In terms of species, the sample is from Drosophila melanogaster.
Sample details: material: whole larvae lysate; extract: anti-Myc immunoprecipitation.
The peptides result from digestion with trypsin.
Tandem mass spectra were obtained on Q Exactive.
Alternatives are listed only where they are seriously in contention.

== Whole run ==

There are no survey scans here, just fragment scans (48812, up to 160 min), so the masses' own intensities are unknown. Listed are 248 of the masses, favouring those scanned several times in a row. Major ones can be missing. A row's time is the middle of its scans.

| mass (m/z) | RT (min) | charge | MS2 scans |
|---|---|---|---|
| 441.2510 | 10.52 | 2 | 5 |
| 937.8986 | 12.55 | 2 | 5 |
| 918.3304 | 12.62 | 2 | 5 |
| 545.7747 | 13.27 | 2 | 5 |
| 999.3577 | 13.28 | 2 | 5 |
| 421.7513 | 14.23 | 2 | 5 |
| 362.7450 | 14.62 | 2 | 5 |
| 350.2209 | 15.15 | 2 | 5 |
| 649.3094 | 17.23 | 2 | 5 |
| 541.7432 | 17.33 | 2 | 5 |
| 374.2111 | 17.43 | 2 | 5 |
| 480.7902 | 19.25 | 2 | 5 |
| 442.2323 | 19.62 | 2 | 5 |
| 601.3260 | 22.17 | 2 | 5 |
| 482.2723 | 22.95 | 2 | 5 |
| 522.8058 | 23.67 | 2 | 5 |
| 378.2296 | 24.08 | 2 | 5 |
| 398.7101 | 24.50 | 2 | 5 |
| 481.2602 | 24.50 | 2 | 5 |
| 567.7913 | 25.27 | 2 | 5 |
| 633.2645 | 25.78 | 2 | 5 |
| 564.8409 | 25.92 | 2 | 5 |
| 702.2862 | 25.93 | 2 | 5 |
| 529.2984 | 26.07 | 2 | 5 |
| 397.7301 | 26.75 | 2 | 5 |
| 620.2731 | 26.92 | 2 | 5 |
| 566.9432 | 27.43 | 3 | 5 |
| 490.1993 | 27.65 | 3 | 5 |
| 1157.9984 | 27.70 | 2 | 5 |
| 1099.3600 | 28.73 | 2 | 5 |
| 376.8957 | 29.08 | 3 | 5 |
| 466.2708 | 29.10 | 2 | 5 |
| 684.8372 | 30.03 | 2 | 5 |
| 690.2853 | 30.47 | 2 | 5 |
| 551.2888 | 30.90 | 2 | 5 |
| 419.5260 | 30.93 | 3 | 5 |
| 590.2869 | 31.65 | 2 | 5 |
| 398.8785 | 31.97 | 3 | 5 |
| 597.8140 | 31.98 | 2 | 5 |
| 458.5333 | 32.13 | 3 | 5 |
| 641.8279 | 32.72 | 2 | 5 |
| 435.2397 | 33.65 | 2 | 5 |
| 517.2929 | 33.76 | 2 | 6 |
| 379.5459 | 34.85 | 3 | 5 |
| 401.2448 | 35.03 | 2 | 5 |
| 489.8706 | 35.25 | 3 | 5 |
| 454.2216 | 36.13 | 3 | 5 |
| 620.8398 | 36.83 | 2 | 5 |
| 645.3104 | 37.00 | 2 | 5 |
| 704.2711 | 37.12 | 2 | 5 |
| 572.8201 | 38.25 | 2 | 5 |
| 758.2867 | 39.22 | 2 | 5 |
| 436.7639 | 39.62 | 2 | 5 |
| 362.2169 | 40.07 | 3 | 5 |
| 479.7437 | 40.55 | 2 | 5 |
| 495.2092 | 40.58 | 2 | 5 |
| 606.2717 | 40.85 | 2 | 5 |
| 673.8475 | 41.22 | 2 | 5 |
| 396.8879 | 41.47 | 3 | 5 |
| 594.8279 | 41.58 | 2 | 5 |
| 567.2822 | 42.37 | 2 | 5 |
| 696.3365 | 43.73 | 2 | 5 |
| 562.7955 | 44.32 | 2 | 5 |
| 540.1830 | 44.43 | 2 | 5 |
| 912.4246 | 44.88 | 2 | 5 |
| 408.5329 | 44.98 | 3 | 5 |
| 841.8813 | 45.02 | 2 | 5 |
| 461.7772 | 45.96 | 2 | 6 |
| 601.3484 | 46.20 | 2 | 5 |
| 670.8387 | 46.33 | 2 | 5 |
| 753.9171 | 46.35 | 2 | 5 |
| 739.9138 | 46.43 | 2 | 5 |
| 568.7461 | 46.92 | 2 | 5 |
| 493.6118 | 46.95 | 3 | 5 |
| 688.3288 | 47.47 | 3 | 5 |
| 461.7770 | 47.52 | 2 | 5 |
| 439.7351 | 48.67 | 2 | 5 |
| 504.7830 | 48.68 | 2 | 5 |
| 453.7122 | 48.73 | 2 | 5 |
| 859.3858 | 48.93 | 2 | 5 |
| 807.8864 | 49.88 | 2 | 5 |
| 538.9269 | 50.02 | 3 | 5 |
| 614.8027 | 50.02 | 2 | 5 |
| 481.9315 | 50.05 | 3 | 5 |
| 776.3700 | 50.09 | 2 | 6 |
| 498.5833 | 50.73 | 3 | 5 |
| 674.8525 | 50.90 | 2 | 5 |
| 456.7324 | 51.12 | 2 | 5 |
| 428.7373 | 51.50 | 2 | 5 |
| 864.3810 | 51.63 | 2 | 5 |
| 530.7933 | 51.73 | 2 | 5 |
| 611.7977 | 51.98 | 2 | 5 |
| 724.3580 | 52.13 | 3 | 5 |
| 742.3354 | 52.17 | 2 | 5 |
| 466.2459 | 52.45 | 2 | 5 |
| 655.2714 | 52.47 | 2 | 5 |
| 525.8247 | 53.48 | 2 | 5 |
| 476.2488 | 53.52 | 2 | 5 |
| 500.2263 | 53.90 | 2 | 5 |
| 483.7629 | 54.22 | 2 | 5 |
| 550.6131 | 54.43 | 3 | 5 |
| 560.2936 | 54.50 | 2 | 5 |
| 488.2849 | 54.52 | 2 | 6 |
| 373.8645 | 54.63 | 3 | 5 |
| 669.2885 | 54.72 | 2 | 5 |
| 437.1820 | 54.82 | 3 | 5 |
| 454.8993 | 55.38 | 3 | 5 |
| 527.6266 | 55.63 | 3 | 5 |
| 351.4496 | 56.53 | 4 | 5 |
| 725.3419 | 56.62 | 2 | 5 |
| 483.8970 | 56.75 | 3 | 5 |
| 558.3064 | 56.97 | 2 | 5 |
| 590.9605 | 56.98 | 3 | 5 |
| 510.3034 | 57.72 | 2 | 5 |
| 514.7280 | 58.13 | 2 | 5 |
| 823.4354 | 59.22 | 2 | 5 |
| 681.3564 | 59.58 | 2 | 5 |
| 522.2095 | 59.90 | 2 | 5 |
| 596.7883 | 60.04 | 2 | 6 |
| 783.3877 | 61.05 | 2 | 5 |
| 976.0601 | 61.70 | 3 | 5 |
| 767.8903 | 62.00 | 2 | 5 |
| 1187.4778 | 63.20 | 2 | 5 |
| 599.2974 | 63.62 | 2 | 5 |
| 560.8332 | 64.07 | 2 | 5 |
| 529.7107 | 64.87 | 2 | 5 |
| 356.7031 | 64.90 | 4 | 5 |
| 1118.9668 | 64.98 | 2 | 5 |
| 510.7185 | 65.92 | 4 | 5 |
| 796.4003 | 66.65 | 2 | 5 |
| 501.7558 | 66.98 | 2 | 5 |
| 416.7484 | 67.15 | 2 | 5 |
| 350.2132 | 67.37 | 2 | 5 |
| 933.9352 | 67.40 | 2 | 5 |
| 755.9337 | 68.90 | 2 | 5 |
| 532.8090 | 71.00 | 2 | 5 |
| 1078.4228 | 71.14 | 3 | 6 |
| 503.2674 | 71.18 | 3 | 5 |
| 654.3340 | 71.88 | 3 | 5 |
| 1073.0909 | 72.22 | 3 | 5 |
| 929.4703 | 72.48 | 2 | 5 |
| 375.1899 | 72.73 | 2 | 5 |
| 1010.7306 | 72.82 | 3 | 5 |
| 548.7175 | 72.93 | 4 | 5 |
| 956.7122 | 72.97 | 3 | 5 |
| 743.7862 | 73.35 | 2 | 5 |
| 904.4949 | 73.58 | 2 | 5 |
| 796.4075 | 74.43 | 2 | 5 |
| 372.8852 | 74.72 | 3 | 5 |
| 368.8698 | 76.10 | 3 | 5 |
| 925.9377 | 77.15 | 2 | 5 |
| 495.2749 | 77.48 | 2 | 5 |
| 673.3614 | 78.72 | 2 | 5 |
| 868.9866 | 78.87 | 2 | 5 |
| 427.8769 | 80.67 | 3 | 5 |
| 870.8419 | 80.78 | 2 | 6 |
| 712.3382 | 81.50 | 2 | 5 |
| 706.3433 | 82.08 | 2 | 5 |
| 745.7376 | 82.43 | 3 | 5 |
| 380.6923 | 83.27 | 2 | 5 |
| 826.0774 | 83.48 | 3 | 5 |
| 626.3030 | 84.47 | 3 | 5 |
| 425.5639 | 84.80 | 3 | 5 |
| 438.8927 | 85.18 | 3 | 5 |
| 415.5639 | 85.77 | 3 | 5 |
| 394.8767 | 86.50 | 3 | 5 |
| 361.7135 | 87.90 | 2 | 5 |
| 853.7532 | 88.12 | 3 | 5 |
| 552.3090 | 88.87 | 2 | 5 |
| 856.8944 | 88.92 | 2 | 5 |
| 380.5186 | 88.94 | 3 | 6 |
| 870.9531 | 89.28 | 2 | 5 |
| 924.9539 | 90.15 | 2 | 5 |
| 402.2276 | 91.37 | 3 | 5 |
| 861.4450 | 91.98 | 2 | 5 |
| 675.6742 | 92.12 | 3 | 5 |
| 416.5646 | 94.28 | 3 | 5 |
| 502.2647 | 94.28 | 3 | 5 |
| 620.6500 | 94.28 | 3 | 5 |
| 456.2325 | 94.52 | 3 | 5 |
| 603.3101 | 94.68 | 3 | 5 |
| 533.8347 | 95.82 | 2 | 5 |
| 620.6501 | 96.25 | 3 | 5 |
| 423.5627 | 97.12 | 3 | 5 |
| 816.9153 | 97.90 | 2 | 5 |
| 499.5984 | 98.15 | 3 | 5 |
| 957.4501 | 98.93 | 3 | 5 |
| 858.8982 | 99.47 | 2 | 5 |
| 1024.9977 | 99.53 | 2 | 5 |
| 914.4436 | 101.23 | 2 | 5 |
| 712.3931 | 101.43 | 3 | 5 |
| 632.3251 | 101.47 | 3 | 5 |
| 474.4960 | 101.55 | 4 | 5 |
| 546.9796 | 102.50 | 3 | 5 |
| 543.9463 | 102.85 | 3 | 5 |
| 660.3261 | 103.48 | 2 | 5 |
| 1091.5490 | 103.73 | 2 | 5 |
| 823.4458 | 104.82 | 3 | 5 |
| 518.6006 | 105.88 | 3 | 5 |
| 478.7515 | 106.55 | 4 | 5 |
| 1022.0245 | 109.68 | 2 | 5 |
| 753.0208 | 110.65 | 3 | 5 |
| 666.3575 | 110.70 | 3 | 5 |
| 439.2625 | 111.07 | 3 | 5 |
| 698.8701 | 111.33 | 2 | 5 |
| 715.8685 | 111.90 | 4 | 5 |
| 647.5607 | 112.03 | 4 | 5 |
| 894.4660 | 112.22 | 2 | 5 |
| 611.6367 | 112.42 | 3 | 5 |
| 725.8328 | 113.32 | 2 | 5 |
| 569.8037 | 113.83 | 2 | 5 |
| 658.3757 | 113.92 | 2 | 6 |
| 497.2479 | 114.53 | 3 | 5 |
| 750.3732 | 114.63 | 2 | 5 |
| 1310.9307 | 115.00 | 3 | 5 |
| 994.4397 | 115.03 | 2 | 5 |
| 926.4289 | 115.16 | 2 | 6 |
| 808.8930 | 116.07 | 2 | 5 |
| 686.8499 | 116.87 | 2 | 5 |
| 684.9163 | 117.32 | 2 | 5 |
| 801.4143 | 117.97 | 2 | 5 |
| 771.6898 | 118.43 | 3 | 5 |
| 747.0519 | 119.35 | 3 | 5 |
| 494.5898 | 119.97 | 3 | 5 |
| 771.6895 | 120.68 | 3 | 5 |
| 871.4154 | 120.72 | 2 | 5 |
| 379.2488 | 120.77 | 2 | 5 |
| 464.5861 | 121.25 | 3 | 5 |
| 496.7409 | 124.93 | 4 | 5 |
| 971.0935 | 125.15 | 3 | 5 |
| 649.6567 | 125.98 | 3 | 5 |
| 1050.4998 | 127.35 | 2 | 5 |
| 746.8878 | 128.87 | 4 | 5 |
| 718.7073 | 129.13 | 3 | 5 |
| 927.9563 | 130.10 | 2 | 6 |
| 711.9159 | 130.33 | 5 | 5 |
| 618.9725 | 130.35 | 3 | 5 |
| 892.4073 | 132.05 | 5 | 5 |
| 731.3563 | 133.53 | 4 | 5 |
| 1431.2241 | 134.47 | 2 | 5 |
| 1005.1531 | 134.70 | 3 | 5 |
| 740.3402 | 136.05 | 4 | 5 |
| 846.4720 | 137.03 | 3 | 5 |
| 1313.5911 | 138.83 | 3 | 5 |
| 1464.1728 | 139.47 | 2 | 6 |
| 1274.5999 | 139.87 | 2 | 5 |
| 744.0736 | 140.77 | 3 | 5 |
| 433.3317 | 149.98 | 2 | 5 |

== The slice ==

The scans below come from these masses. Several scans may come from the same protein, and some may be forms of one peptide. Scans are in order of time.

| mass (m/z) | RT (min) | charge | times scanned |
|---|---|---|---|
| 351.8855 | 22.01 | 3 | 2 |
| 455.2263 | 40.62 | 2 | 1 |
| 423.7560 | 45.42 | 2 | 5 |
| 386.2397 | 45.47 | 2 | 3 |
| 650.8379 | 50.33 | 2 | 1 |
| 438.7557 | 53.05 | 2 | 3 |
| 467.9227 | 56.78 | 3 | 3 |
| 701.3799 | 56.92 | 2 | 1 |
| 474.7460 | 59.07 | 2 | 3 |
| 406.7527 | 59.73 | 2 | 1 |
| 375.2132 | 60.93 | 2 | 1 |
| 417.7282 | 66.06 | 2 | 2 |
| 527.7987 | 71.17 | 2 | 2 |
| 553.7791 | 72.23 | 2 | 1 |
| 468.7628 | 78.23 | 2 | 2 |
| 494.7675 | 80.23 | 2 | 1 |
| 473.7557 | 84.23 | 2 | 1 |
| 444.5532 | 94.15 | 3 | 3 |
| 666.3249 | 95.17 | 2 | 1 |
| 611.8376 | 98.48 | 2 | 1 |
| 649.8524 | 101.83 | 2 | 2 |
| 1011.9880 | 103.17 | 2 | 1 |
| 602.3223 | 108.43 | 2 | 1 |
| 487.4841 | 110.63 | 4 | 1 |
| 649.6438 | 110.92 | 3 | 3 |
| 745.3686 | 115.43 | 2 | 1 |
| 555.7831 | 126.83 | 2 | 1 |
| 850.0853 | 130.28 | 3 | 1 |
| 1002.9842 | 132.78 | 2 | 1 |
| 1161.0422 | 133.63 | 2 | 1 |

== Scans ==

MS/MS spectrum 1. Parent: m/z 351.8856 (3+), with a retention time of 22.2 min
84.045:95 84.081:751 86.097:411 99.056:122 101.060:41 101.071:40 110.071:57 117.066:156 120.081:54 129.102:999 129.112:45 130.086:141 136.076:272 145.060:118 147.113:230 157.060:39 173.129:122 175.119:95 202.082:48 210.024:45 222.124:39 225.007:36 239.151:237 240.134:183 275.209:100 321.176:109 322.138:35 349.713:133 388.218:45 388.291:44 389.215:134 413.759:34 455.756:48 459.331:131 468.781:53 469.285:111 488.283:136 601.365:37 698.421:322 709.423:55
Peaks accounted for: {"84.045": "imm(Q-NH3)", "84.081": "imm(K-NH3)", "86.097": "imm(L/I)", "101.071": "imm(Q)", "129.102": "y1-H2O+", "130.086": "y1-NH3+", "147.113": "y1+", "349.713": "y6++", "389.215": "y3+", "413.759": "y7++", "488.283": "y4+", "601.365": "y5+", "698.421": "y6+"}
Ranked matches: {"VQKPIVNQK": "near certain"}
Protein: FI03455p (CG2396, A1Z7K2)

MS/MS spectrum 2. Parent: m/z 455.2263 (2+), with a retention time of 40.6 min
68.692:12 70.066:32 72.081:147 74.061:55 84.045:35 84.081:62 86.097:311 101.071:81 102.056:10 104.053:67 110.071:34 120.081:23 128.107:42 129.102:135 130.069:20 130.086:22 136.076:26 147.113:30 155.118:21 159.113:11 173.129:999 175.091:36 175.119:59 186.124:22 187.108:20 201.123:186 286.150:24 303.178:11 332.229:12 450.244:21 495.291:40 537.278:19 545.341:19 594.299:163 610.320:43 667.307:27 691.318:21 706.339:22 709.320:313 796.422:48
Peaks accounted for: {"72.081": "imm(V)", "74.061": "a1+", "84.045": "imm(Q-NH3)", "101.071": "imm(Q)", "120.081": "imm(F)", "173.129": "a2+", "175.119": "y1+", "201.123": "b2+", "286.150": "y2-NH3+", "303.178": "y2+", "450.244": "y3+", "537.278": "y4+", "594.299": "y5+", "691.318": "y6-H2O+", "709.320": "y6+"}
Ranked matches: {"TVDGSFQR": "near certain"}
Protein: LP18071p (CG15347-RB, F0JAP7)
Apparently also in the isolation window: LSVDYGKK, 2+, precursor 455.26. Ions: y1+ 147.113, y3+ 332.229, y4+ 495.291, y5+ 610.320, y7+ 796.422

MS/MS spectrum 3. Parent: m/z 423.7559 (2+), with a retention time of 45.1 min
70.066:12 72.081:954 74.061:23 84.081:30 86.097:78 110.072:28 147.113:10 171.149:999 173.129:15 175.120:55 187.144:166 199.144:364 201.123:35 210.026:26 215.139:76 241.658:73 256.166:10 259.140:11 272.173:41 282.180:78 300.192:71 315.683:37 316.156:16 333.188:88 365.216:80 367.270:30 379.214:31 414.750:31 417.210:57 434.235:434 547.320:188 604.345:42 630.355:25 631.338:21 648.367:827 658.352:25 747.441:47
Peaks accounted for: {"72.081": "imm(V)", "74.061": "imm(T)", "86.097": "imm(L/I)", "171.149": "a2+", "173.129": "internal-VT-CO", "175.120": "y1+", "187.144": "internal-TI-CO", "199.144": "b2+", "201.123": "internal-VT", "215.139": "internal-TI", "259.140": "y2-NH3+", "282.180": "b3-H2O+", "300.192": "b3+", "315.683": "y6-H2O++", "333.188": "y3+", "365.216": "y7-H2O++", "414.750": "prec-H2O++", "417.210": "y4-NH3+", "434.235": "y4+", "547.320": "y5+", "630.355": "y6-H2O+", "631.338": "y6-NH3+", "648.367": "y6+", "747.441": "y7+"}
Ranked matches: {"VVTITGTR": "near certain"}
Protein: Large ribosomal subunit protein uL6 (RpL9, P50882)

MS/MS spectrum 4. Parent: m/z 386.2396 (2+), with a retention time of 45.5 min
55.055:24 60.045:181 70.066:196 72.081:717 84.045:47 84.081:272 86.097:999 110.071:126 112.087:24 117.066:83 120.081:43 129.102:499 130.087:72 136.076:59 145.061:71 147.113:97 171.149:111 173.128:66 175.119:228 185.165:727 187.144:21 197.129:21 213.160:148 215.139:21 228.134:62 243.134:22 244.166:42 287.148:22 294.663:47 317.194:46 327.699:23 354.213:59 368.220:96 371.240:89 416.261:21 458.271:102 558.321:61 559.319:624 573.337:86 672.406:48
Peaks accounted for: {"60.045": "imm(S)", "70.066": "imm(P)", "72.081": "imm(V)", "86.097": "imm(L/I)", "112.087": "imm(R-NH3)", "175.119": "y1+", "185.165": "a2+", "187.144": "internal-IT-CO", "197.129": "internal-PV", "213.160": "b2+", "215.139": "internal-IT", "327.699": "y6-H2O++", "354.213": "y3-NH3+", "371.240": "y3+", "458.271": "y4+", "559.319": "y5+", "672.406": "y6+"}
Ranked matches: {"VITSPVR": "near certain"}
Protein: Uncharacterized protein CG45076 (CG45076, C0HK92)

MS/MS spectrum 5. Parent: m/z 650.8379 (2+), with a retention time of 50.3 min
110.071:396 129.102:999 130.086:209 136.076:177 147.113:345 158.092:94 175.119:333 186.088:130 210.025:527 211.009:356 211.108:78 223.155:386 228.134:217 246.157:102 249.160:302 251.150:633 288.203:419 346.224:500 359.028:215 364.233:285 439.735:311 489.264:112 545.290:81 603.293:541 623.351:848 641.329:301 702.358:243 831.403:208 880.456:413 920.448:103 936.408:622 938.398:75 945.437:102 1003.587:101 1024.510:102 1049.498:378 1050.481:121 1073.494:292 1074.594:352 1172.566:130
Peaks accounted for: {"158.092": "y1-NH3+", "175.119": "y1+", "246.157": "y2+", "603.293": "y5+", "702.358": "y6+", "831.403": "y7+", "945.437": "y8+", "1073.494": "y9+", "1172.566": "y10+"}
Ranked matches: {"KVQNEVPMEAR": "near certain"}
Protein: FI03455p (CG2396, A1Z7K2)

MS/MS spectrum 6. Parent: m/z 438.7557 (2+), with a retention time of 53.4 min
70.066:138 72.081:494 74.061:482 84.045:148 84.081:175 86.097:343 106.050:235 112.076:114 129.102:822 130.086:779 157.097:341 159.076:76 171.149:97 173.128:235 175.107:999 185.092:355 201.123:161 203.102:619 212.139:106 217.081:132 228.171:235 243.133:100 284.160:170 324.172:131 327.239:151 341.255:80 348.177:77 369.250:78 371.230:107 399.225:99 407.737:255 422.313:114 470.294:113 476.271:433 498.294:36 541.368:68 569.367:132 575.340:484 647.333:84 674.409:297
Peaks accounted for: {"72.081": "imm(V)", "74.061": "a1+", "84.045": "imm(E-H2O)", "84.081": "imm(K-NH3)", "86.097": "imm(L/I)", "106.050": "y1+", "173.128": "internal-TV-CO", "175.107": "a2+", "185.092": "b2-H2O+", "201.123": "internal-TV", "203.102": "b2+", "217.081": "y2-H2O+", "228.171": "internal-VK", "243.133": "internal-LE", "284.160": "b3-H2O+", "327.239": "internal-VVK", "341.255": "internal-VKL", "348.177": "y3+", "371.230": "internal-KLE", "470.294": "internal-VKLE", "476.271": "y4+", "575.340": "y5+", "674.409": "y6+"}
Ranked matches: {"TTVVKLES": "near certain"}
Protein: Large ribosomal subunit protein uL6 (RpL9, P50882)

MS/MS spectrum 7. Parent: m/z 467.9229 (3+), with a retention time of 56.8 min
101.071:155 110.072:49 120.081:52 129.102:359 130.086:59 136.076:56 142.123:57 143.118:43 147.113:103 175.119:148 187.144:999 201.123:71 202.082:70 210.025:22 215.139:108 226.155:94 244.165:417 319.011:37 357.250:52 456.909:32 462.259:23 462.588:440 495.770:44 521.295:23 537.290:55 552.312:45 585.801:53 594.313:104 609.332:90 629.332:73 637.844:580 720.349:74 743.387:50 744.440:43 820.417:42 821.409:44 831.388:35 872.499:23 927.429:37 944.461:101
Peaks accounted for: {"101.071": "imm(Q)", "129.102": "y1-H2O+", "130.086": "y1-NH3+", "147.113": "y1+", "187.144": "a2+", "202.082": "internal-NS", "215.139": "b2+", "226.155": "y2-H2O+", "244.165": "y2+", "357.250": "y3+", "537.290": "y9++", "585.801": "y10-NH3++", "594.313": "y10++", "744.440": "y6+", "872.499": "y7+"}
Ranked matches: {"TINSNQC(+57.02)VKIPK": "near certain"}
Protein: Large ribosomal subunit protein uL6 (RpL9, P50882)

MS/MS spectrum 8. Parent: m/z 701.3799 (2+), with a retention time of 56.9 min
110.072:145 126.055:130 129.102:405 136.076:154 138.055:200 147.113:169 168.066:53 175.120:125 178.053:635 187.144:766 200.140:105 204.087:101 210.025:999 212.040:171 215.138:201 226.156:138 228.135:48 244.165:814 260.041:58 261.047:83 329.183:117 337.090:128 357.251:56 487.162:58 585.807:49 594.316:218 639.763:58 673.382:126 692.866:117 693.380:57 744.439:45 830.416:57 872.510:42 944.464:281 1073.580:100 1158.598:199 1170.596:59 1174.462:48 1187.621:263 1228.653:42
Same neutral mass as scan 7, at another charge and at about the same time. The peaks in common include that scan's b2+, y1+, y2+, y3+, y6+, y7+ and y10++.
Peaks accounted for: {"129.102": "y1-H2O+", "147.113": "y1+", "187.144": "a2+", "200.140": "internal-IN-CO", "215.138": "b2+", "226.156": "y2-H2O+", "228.135": "internal-IN", "244.165": "y2+", "329.183": "b3+", "357.251": "y3+", "585.807": "y10-NH3++", "594.316": "y10++", "692.866": "prec-NH3++", "744.439": "y6+", "872.510": "y7+", "1073.580": "y9+", "1158.598": "b10+", "1170.596": "y10-NH3+", "1187.621": "y10+"}
Ranked matches: {"TINSNQC(+57.02)VKIPK": "near certain"}
Protein: Large ribosomal subunit protein uL6 (RpL9, P50882)

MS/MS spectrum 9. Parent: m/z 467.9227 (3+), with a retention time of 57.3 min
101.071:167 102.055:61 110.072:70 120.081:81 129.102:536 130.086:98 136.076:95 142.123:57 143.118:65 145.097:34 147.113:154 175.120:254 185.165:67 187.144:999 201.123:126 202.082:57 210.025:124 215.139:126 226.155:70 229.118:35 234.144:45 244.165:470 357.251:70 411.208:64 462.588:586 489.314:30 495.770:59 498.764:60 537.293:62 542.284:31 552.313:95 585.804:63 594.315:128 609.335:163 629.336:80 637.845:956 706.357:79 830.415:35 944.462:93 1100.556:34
Same precursor as scan 7 and at about the same time. The peaks in common include that scan's b2+, y1+, y2+, y3+, y9++ and y10++.
Peaks accounted for: {"101.071": "imm(Q)", "129.102": "y1-H2O+", "130.086": "y1-NH3+", "147.113": "y1+", "187.144": "a2+", "215.139": "b2+", "226.155": "y2-H2O+", "244.165": "y2+", "357.251": "y3+", "537.293": "y9++", "585.804": "y10-NH3++", "594.315": "y10++"}
Ranked matches: {"TINSNQC(+57.02)VKIPK": "very likely"}
Protein: Large ribosomal subunit protein uL6 (RpL9, P50882)

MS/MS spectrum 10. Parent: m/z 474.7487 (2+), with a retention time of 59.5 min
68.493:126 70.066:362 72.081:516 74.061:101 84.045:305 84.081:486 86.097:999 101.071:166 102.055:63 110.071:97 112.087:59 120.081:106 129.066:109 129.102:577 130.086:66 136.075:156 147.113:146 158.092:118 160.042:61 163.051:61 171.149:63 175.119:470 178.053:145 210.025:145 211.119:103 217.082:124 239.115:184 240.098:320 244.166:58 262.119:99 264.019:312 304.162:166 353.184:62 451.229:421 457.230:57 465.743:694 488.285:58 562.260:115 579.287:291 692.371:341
Peaks accounted for: {"84.045": "imm(E-H2O)", "86.097": "imm(L/I)", "101.071": "a1+", "102.055": "imm(E)", "112.087": "imm(R-NH3)", "120.081": "imm(F)", "158.092": "y1-NH3+", "175.119": "y1+", "239.115": "b2-H2O+", "240.098": "b2-NH3+", "304.162": "y2+", "353.184": "b3-NH3+", "451.229": "y3+", "465.743": "prec-H2O++", "562.260": "y4-NH3+", "579.287": "y4+", "692.371": "y5+"}
Ranked matches: {"QQLQFER": "near certain"}
Protein: FI03455p (CG2396, A1Z7K2)

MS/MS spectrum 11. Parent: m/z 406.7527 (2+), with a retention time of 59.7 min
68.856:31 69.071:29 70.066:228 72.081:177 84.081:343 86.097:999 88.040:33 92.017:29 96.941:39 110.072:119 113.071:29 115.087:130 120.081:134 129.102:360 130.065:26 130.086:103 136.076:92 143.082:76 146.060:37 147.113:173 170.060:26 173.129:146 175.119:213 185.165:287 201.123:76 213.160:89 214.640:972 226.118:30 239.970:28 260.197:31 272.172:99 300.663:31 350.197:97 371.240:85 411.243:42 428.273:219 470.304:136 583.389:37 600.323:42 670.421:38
Peaks accounted for: {"70.066": "imm(P)", "72.081": "imm(V)", "86.097": "imm(L/I)", "115.087": "a2+", "143.082": "b2+", "175.119": "y1+", "272.172": "y2+", "371.240": "y3+", "470.304": "y4+", "583.389": "y5+", "670.421": "y6+"}
Ranked matches: {"AASLVVPR": "near certain"}
Protein: WASH complex subunit homolog 5 (Strump, Q9VUY8)

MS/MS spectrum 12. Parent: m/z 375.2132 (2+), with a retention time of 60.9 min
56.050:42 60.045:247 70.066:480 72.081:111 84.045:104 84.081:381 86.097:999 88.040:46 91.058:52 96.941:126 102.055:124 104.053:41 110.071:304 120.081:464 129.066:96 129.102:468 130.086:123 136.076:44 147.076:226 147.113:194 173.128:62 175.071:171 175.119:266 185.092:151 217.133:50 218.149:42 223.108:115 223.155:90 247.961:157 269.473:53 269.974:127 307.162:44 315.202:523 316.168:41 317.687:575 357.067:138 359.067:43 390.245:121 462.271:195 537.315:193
Peaks accounted for: {"60.045": "a1+", "70.066": "imm(P)", "84.081": "imm(K-NH3)", "86.097": "imm(L/I)", "120.081": "imm(F)", "129.102": "y1-H2O+", "130.086": "y1-NH3+", "147.076": "a2+", "147.113": "y1+", "175.071": "b2+", "218.149": "y2+", "315.202": "y3+", "462.271": "y4+"}
Ranked matches: {"SSLFPAK": "near certain"}
Protein: RNA-binding protein spenito (nito, Q7KMJ6)

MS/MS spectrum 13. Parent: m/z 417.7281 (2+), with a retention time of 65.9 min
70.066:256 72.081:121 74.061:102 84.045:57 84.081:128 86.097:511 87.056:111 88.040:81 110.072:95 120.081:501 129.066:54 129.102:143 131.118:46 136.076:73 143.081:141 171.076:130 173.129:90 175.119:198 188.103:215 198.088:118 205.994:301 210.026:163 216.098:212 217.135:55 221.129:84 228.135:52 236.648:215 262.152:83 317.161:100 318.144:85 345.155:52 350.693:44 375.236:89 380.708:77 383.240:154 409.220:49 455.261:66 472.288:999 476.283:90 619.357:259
Peaks accounted for: {"70.066": "imm(P)", "74.061": "imm(T)", "86.097": "imm(L/I)", "87.056": "a1+", "120.081": "imm(F)", "175.119": "y1+", "188.103": "a2+", "198.088": "b2-H2O+", "216.098": "b2+", "228.135": "y4-NH3++", "236.648": "y4++", "262.152": "y2+", "345.155": "b3-H2O+", "375.236": "y3+", "455.261": "y4-NH3+", "472.288": "y4+", "619.357": "y5+"}
Ranked matches: {"NTFPLSR": "near certain"}
Protein: LP18071p (CG15347-RB, F0JAP7)

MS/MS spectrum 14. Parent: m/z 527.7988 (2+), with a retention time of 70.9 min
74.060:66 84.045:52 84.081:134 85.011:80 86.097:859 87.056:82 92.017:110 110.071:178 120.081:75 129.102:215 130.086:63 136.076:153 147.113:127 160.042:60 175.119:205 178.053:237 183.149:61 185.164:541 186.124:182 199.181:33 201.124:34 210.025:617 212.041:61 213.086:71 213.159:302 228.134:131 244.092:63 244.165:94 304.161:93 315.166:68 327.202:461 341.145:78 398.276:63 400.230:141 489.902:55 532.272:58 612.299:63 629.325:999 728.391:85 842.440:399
Peaks accounted for: {"84.045": "imm(E-H2O)", "86.097": "imm(L/I)", "87.056": "imm(N)", "175.119": "y1+", "185.164": "a2+", "213.159": "b2+", "228.134": "internal-LN", "304.161": "y2+", "315.166": "y5++", "327.202": "b3+", "532.272": "y4+", "612.299": "y5-NH3+", "629.325": "y5+", "728.391": "y6+", "842.440": "y7+"}
Ranked matches: {"VLNVPVEER": "near certain"}
Protein: Lethal (3) 80Fj, isoform A (l(3)80Fj, Q7PLL6)

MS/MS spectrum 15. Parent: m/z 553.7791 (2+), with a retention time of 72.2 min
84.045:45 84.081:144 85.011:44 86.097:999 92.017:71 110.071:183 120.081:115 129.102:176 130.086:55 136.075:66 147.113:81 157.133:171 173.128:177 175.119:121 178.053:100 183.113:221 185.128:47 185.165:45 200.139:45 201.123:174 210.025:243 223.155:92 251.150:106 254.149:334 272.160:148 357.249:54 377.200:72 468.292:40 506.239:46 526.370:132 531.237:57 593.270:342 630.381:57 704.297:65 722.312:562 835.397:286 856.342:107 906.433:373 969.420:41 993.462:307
Peaks accounted for: {"84.045": "imm(E-H2O)", "86.097": "imm(L/I)", "157.133": "internal-AI-CO", "173.128": "a2+", "175.119": "y1+", "183.113": "b2-H2O+", "185.128": "internal-AI", "201.123": "b2+", "254.149": "b3-H2O+", "272.160": "b3+", "377.200": "y3+", "506.239": "y4+", "593.270": "y5+", "704.297": "y6-H2O+", "722.312": "y6+", "835.397": "y7+", "906.433": "y8+", "993.462": "y9+"}
Ranked matches: {"ISAIESEMAR": "near certain"}
Protein: Guanylate binding protein 128up (128up, P32234)

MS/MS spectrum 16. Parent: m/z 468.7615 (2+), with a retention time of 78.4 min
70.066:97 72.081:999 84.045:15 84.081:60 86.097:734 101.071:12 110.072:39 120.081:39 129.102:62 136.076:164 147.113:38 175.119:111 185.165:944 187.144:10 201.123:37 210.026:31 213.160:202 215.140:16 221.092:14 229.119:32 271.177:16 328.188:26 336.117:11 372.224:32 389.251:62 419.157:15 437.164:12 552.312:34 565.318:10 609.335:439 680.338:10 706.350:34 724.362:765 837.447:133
Peaks accounted for: {"72.081": "imm(V)", "86.097": "imm(L/I)", "136.076": "imm(Y)", "175.119": "y1+", "185.165": "a2+", "187.144": "internal-TI-CO", "201.123": "internal-LD-CO", "213.160": "b2+", "215.140": "internal-TI", "221.092": "internal-GY", "229.119": "internal-LD", "271.177": "y2-NH3+", "328.188": "b3+", "336.117": "internal-DGY", "372.224": "y3-NH3+", "389.251": "y3+", "437.164": "internal-DGYT", "552.312": "y4+", "609.335": "y5+", "706.350": "y6-H2O+", "724.362": "y6+", "837.447": "y7+"}
Ranked matches: {"VLDGYTIR": "near certain"}
Protein: LP18071p (CG15347-RB, F0JAP7)

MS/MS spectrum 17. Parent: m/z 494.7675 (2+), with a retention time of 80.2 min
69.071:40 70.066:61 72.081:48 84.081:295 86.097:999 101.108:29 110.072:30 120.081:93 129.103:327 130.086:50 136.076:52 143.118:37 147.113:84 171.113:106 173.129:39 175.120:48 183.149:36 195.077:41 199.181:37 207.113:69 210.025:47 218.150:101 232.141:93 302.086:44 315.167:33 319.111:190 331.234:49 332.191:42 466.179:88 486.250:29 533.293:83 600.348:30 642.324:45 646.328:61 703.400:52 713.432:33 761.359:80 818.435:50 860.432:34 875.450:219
Peaks accounted for: {"84.081": "imm(K-NH3)", "86.097": "imm(L/I)", "101.108": "imm(K)", "129.103": "y1-H2O+", "130.086": "y1-NH3+", "143.118": "a2+", "147.113": "y1+", "171.113": "b2+", "218.150": "y2+", "331.234": "y3+", "533.293": "y5+", "703.400": "y7+", "818.435": "y8+", "875.450": "y9+"}
Ranked matches: {"IGDGLSDLAK": "near certain"}
Protein: Sorting nexin (SH3PX1, Q9NCC3)

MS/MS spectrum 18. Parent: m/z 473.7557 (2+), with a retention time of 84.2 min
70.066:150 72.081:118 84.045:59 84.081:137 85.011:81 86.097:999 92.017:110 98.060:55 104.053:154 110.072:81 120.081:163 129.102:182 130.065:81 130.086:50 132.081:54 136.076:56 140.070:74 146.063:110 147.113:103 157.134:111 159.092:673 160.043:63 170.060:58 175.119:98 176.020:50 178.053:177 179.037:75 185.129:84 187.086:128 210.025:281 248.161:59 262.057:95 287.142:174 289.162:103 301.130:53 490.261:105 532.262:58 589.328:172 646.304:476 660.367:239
Peaks accounted for: {"72.081": "imm(V)", "84.045": "imm(Q-NH3)", "84.081": "imm(K-NH3)", "86.097": "imm(L/I)", "104.053": "imm(M)", "129.102": "y1-H2O+", "130.086": "y1-NH3+", "146.063": "a1+", "147.113": "y1+", "248.161": "y2+", "287.142": "b2+", "490.261": "y4+", "589.328": "y5+", "660.367": "y6+"}
Ranked matches: {"(+42.01)-MLAVNQTK": "near certain"}
Protein: FI01414p (Mtr3, Q9VW53)
Apparently also in the isolation window: GGWGGGWGGR, 2+, precursor 473.72. Ions: y1+ 175.119, y3+ 289.162, b3+ 301.130, y5+ 532.262, y7+ 646.304

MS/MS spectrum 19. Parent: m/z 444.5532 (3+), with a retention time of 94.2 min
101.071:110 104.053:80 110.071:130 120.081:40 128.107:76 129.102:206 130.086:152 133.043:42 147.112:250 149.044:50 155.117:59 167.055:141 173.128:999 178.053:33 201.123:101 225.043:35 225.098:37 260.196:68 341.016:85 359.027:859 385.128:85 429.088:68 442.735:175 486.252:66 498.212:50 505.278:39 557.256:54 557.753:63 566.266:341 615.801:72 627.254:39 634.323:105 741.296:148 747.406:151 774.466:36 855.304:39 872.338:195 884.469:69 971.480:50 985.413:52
Peaks accounted for: {"104.053": "imm(M)", "110.071": "imm(H)", "129.102": "y1-H2O+", "130.086": "y1-NH3+", "133.043": "imm(C(cam))", "147.112": "y1+", "173.128": "a2+", "201.123": "b2+", "225.098": "internal-SH", "260.196": "y2+", "385.128": "internal-C(+57.02)SH", "442.735": "y7++", "486.252": "y8++", "498.212": "internal-C(+57.02)SHI", "505.278": "y4+", "557.256": "y9-H2O++", "557.753": "y9-NH3++", "566.266": "y9++", "615.801": "y10++", "634.323": "y5+", "747.406": "y6+", "884.469": "y7+"}
Ranked matches: {"TVC(+57.02)SHIENMIK": "near certain"}
Protein: Large ribosomal subunit protein uL6 (RpL9, P50882)

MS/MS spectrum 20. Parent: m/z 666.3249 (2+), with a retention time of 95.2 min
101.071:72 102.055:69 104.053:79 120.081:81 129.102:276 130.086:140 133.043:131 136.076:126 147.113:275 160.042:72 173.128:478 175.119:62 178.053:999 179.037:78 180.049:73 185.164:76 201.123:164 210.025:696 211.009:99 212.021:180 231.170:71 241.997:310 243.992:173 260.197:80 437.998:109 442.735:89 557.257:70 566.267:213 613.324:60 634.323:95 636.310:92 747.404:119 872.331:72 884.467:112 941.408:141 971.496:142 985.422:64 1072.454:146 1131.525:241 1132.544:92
The same neutral mass as scan 19, at another charge. Shared peaks include that scan's b2+, y1+, y2+, y5+, y6+, y7+, y7++ and y9++.
Peaks accounted for: {"102.055": "imm(E)", "104.053": "imm(M)", "129.102": "y1-H2O+", "130.086": "y1-NH3+", "133.043": "imm(C(cam))", "147.113": "y1+", "173.128": "a2+", "201.123": "b2+", "260.197": "y2+", "442.735": "y7++", "557.257": "y9-H2O++", "566.267": "y9++", "634.323": "y5+", "747.404": "y6+", "884.467": "y7+", "941.408": "b8+", "971.496": "y8+", "1072.454": "b9+", "1131.525": "y9+"}
Ranked matches: {"TVC(+57.02)SHIENMIK": "near certain"}
Protein: Large ribosomal subunit protein uL6 (RpL9, P50882)

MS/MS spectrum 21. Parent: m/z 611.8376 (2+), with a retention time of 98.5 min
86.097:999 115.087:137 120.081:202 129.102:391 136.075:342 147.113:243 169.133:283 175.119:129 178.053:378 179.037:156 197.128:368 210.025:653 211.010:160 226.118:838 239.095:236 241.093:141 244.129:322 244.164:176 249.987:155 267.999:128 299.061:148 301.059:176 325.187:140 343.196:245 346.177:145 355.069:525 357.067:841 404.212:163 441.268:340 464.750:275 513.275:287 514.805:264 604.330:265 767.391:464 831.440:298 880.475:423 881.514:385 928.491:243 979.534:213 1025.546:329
Peaks accounted for: {"86.097": "imm(L/I)", "129.102": "y1-H2O+", "136.075": "imm(Y)", "147.113": "y1+", "226.118": "b3-H2O+", "244.129": "b3+", "325.187": "b4-H2O+", "343.196": "b4+", "404.212": "y4+", "604.330": "y6+", "767.391": "y7+", "880.475": "y8+", "979.534": "y9+"}
Ranked matches: {"GSVVIYSLAEGK": "near certain"}
Protein: FI03455p (CG2396, A1Z7K2)

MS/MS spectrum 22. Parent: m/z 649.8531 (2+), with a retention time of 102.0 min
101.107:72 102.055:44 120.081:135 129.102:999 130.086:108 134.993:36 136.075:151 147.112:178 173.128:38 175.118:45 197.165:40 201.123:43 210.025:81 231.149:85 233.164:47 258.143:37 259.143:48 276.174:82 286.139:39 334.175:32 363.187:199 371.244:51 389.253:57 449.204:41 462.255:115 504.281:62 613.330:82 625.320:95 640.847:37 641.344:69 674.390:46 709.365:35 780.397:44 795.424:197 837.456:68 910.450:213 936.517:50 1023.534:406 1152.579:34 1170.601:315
Peaks accounted for: {"101.107": "a1+", "102.055": "imm(E)", "120.081": "imm(F)", "129.102": "y1-H2O+", "130.086": "y1-NH3+", "136.075": "imm(Y)", "147.112": "y1+", "258.143": "y2-H2O+", "259.143": "b2-NH3+", "276.174": "b2+", "286.139": "internal-LDG", "334.175": "internal-GLY", "363.187": "y3+", "371.244": "b3-H2O+", "389.253": "b3+", "449.204": "internal-DGLY", "462.255": "y4+", "504.281": "b4+", "625.320": "y5+", "640.847": "prec-H2O++", "641.344": "prec-NH3++", "674.390": "b6+", "795.424": "y7+", "837.456": "b7+", "910.450": "y8+", "936.517": "b8+", "1152.579": "b10+", "1170.601": "y10+"}
Ranked matches: {"KFLDGLYVSEK": "near certain"}
Protein: Large ribosomal subunit protein uL6 (RpL9, P50882)

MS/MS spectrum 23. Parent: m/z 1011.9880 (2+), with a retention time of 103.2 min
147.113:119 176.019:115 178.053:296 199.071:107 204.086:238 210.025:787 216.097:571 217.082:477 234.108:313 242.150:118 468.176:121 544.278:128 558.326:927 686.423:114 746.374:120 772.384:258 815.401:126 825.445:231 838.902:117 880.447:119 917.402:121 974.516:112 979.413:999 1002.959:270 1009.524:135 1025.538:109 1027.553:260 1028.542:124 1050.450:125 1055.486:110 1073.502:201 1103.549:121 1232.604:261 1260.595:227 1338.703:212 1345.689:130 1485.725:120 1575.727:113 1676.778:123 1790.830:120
Peaks accounted for: {"216.097": "y2-H2O+", "217.082": "y2-NH3+", "234.108": "y2+", "838.902": "b15++", "974.516": "b9+", "1103.549": "b10+", "1232.604": "b11+", "1345.689": "b12+", "1575.727": "b14+", "1676.778": "b15+"}
Ranked matches: {"TSSQSIIKEEELDDTLQS": "very likely"}
Protein: Lethal (3) 80Fj, isoform A (l(3)80Fj, Q7PLL6)

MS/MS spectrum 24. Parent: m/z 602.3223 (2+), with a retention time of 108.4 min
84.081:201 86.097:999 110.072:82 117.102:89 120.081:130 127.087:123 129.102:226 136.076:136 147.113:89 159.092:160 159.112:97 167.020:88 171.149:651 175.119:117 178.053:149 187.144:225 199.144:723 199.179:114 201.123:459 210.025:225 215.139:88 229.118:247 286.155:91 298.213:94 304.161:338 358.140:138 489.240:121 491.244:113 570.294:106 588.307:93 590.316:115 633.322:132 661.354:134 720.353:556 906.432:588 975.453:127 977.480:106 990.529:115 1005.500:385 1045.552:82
Peaks accounted for: {"86.097": "imm(L/I)", "159.092": "imm(W)", "171.149": "a2+", "175.119": "y1+", "187.144": "internal-LT-CO", "199.144": "b2+", "201.123": "internal-SL", "215.139": "internal-LT", "286.155": "y2-H2O+", "298.213": "b3+", "304.161": "y2+", "633.322": "y5+", "720.353": "y6+", "906.432": "y7+", "1005.500": "y8+"}
Ranked matches: {"VVVWSLTDER": "near certain"}
Protein: FI03455p (CG2396, A1Z7K2)

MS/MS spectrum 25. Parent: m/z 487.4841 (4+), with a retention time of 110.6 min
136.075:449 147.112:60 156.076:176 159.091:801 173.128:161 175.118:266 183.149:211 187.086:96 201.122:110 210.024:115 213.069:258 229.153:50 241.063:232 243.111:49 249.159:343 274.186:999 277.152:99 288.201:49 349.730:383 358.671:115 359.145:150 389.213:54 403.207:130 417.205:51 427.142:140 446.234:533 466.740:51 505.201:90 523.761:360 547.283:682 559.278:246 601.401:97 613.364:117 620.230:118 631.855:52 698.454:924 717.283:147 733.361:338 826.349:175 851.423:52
Peaks accounted for: {"136.075": "imm(Y)", "156.076": "y1+", "173.128": "a2+", "201.122": "b2+", "359.145": "y6++", "417.205": "b7++", "466.740": "b8++", "505.201": "y4+", "523.761": "b9++", "559.278": "b10++", "620.230": "y5+", "717.283": "y6+"}
Ranked matches: {"SLFHNPHVNALPDGYEH": "near certain"}
Protein: Levy, isoform A (levy, Q9W1N3)

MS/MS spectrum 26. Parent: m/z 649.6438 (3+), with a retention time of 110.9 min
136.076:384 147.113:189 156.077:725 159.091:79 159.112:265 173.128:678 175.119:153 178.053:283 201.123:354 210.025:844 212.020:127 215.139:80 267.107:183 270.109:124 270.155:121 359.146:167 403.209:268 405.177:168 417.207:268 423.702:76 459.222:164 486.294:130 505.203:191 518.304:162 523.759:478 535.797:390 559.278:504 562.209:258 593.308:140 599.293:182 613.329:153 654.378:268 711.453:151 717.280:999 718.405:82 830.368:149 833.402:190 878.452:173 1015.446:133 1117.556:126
Same neutral mass as scan 25, at another charge and at about the same time. Shared peaks include that scan's b2+, b7++, b9++, b10++, y1+, y4+, y6+ and y6++.
Peaks accounted for: {"136.076": "imm(Y)", "156.077": "y1+", "173.128": "a2+", "201.123": "b2+", "267.107": "y2-H2O+", "270.109": "internal-PDG", "359.146": "y6++", "417.207": "b7++", "505.203": "y4+", "523.759": "b9++", "559.278": "b10++", "562.209": "internal-PDGYE", "599.293": "b5+", "717.280": "y6+", "830.368": "y7+", "833.402": "b7+", "1015.446": "y9+", "1117.556": "b10+"}
Ranked matches: {"SLFHNPHVNALPDGYEH": "near certain"}
Protein: Levy, isoform A (levy, Q9W1N3)

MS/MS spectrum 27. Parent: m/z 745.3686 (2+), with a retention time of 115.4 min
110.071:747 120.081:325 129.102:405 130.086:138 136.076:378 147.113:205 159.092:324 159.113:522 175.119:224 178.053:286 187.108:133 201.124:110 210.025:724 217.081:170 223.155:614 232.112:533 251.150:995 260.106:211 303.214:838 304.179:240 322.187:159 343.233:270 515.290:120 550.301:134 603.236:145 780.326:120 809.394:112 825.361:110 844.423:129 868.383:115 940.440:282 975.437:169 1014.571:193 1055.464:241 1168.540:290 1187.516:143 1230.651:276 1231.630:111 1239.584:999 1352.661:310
Peaks accounted for: {"110.071": "imm(H)", "136.076": "imm(Y)", "175.119": "y1+", "223.155": "a2+", "251.150": "b2+", "303.214": "y2+", "304.179": "b3-H2O+", "322.187": "b3+", "515.290": "y4+", "550.301": "b5+", "809.394": "y6+", "940.440": "y7+", "975.437": "b8+", "1055.464": "y8+", "1168.540": "y9+", "1187.516": "b10+", "1239.584": "y10+", "1352.661": "y11+"}
Ranked matches: {"HLALDMYMPDKR": "near certain"}
Protein: Large ribosomal subunit protein uL6 (RpL9, P50882)

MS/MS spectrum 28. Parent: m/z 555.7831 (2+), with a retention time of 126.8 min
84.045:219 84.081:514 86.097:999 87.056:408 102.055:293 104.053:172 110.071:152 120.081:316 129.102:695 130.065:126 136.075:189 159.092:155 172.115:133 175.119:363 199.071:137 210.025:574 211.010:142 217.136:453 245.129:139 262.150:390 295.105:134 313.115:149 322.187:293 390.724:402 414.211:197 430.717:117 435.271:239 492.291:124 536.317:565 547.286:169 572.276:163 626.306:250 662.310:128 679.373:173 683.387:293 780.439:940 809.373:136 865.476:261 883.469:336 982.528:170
Peaks accounted for: {"84.045": "imm(E-H2O)", "86.097": "imm(L/I)", "87.056": "imm(N)", "102.055": "a1+", "120.081": "imm(F)", "175.119": "y1+", "199.071": "b2-H2O+", "245.129": "internal-PF", "313.115": "b3-H2O+", "322.187": "y2+", "390.724": "y6++", "435.271": "y3+", "536.317": "y4+", "683.387": "y5+", "780.439": "y6+"}
Ranked matches: {"ESNPFTLFR": "near certain"}
Protein: RE24628p (CG7526-RB, B3DN72)

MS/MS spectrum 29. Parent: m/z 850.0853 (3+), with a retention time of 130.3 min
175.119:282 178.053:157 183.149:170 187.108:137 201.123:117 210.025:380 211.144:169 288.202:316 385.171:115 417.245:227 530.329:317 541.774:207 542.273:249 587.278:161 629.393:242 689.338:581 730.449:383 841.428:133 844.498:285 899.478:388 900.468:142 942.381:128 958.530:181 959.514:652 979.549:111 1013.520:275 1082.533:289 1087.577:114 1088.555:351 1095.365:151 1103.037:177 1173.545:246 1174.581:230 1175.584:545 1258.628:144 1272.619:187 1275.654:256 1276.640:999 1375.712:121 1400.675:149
Peaks accounted for: {"175.119": "y1+", "183.149": "internal-PI-CO", "201.123": "internal-VT", "211.144": "internal-PI", "288.202": "y2+", "417.245": "y3+", "530.329": "y4+", "542.273": "b5+", "587.278": "b10++", "629.393": "y5+", "689.338": "b6+", "730.449": "y6+", "844.498": "y7+", "899.478": "b8+", "959.514": "y8+", "1013.520": "b9+", "1088.555": "y9+", "1173.545": "b10+", "1175.584": "y10+", "1258.628": "y11-H2O+", "1272.619": "b11+", "1276.640": "y11+", "1375.712": "y12+"}
Ranked matches: {"AVYAHFPINC(+57.02)VTSEN(+0.98)NTVIEIR": "likely", "AVYAHFPINC(+57.02)VTSENN(+0.98)TVIEIR": "long shot"}
Protein: Large ribosomal subunit protein uL6 (RpL9, P50882)

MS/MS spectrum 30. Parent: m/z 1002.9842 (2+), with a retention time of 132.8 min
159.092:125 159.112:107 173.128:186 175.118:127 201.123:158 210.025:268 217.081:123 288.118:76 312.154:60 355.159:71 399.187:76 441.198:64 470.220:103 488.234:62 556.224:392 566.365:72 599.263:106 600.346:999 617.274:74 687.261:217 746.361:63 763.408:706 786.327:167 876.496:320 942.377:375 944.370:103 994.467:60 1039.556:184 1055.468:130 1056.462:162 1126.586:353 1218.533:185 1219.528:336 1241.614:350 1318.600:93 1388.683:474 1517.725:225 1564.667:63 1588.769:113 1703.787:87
Peaks accounted for: {"173.128": "a2+", "175.118": "y1+", "201.123": "b2+", "217.081": "internal-TD", "288.118": "internal-TDA", "399.187": "b4-H2O+", "470.220": "b5-H2O+", "488.234": "b5+", "599.263": "b6-H2O+", "600.346": "y5+", "617.274": "b6+", "763.408": "y6+", "876.496": "y7+", "994.467": "prec-NH3++", "1039.556": "y8+", "1126.586": "y9+", "1241.614": "y10+", "1388.683": "y11+", "1517.725": "y12+", "1588.769": "y13+", "1703.787": "y14+"}
Ranked matches: {"SLTDAEFDSYIYPSLQR": "near certain"}
Protein: Lethal (3) 80Fj, isoform A (l(3)80Fj, Q7PLL6)

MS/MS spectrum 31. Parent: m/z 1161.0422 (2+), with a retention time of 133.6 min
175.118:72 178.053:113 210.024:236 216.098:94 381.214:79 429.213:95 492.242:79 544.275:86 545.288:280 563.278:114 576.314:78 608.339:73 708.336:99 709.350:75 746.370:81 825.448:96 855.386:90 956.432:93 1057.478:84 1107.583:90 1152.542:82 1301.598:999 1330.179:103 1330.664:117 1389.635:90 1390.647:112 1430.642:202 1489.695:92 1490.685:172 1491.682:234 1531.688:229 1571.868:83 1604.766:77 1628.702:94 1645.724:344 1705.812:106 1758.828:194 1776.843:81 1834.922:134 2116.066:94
Peaks accounted for: {"175.118": "y1+", "216.098": "internal-TN", "492.242": "y4+", "563.278": "b5+", "855.386": "y7+", "956.432": "y8+", "1057.478": "y9+", "1152.542": "prec-NH3++", "1301.598": "y11+", "1430.642": "y12+", "1531.688": "y13+", "1628.702": "y14-NH3+", "1645.724": "y14+", "1758.828": "y15+"}
Ranked matches: {"ALTNYLNTEPFTTFSEETSR": "very likely"}
Protein: Uncharacterized protein CG45076 (CG45076, C0HK92)

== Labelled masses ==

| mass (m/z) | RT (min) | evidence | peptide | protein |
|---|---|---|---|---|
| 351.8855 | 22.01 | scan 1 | VQKPIVNQK | FI03455p (A1Z7K2) |
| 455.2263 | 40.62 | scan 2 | TVDGSFQR | LP18071p (F0JAP7) |
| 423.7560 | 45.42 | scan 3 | VVTITGTR | RpL9 |
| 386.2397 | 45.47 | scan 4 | VITSPVR | CG45076 |
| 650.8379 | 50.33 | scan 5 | KVQNEVPMEAR | FI03455p (A1Z7K2) |
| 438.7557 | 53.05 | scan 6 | TTVVKLES | RpL9 |
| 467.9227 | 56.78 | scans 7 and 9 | TINSNQC(+57.02)VKIPK | RpL9 |
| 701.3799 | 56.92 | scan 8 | TINSNQC(+57.02)VKIPK | RpL9 |
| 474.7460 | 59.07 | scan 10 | QQLQFER | FI03455p (A1Z7K2) |
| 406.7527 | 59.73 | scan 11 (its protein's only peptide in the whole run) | AASLVVPR | Strump (rests on one peptide) |
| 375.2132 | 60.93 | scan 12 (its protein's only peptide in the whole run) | SSLFPAK | nito (rests on one peptide) |
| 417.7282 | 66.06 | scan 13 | NTFPLSR | LP18071p (F0JAP7) |
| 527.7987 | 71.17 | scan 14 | VLNVPVEER | l(3)80Fj |
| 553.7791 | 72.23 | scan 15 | ISAIESEMAR | 128up |
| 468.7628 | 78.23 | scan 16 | VLDGYTIR | LP18071p (F0JAP7) |
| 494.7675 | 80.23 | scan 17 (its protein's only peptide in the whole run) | IGDGLSDLAK | SH3PX1 (rests on one peptide) |
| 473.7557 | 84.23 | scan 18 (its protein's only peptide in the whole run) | (+42.01)-MLAVNQTK | Mtr3 (rests on one peptide) |
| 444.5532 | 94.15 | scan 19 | TVC(+57.02)SHIENMIK | RpL9 |
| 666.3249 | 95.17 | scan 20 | TVC(+57.02)SHIENMIK | RpL9 |
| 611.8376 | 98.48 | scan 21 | GSVVIYSLAEGK | FI03455p (A1Z7K2) |
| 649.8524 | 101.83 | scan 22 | KFLDGLYVSEK | RpL9 |
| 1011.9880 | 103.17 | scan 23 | TSSQSIIKEEELDDTLQS | l(3)80Fj |
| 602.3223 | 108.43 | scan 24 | VVVWSLTDER | FI03455p (A1Z7K2) |
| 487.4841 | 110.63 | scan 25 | SLFHNPHVNALPDGYEH | levy |
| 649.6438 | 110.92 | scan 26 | SLFHNPHVNALPDGYEH | levy |
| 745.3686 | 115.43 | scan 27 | HLALDMYMPDKR | RpL9 |
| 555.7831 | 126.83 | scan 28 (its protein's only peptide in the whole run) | ESNPFTLFR | RE24628p (B3DN72) (rests on one peptide) |
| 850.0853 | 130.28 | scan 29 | AVYAHFPINC(+57.02)VTSEN(+0.98)NTVIEIR (site uncertain) | RpL9 |
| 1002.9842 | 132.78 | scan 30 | SLTDAEFDSYIYPSLQR | l(3)80Fj |
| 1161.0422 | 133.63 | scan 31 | ALTNYLNTEPFTTFSEETSR | CG45076 |

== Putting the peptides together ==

- Scans 1, 5, 10, 21 and 24: 5 peptides of FI03455p (CG2396, A1Z7K2). These scans cover residues 91-102, 136-145, 330-336, 374-382 and 396-406 of its 620 residues.
- Scans 2, 13 and 16: 3 peptides of LP18071p (CG15347-RB, F0JAP7). These scans cover residues 71-78, 110-116 and 159-166 of its 229 residues.
- Scans 3, 6, 7, 8, 9, 19, 20, 22, 27 and 29: 7 peptides of Large ribosomal subunit protein uL6 (RpL9, P50882). These scans cover residues 3-14, 24-31, 40-51, 70-80, 92-113 and 172-190 of its 190 residues.
- Scans 4 and 31: 2 peptides of Uncharacterized protein CG45076 (CG45076, C0HK92). These scans cover residues 164-170 and 187-206 of its 619 residues.
- Scans 14, 23 and 30: 3 peptides of Lethal (3) 80Fj, isoform A (l(3)80Fj, Q7PLL6). These scans cover residues 17-25, 249-265 and 2613-2630 of its 2630 residues.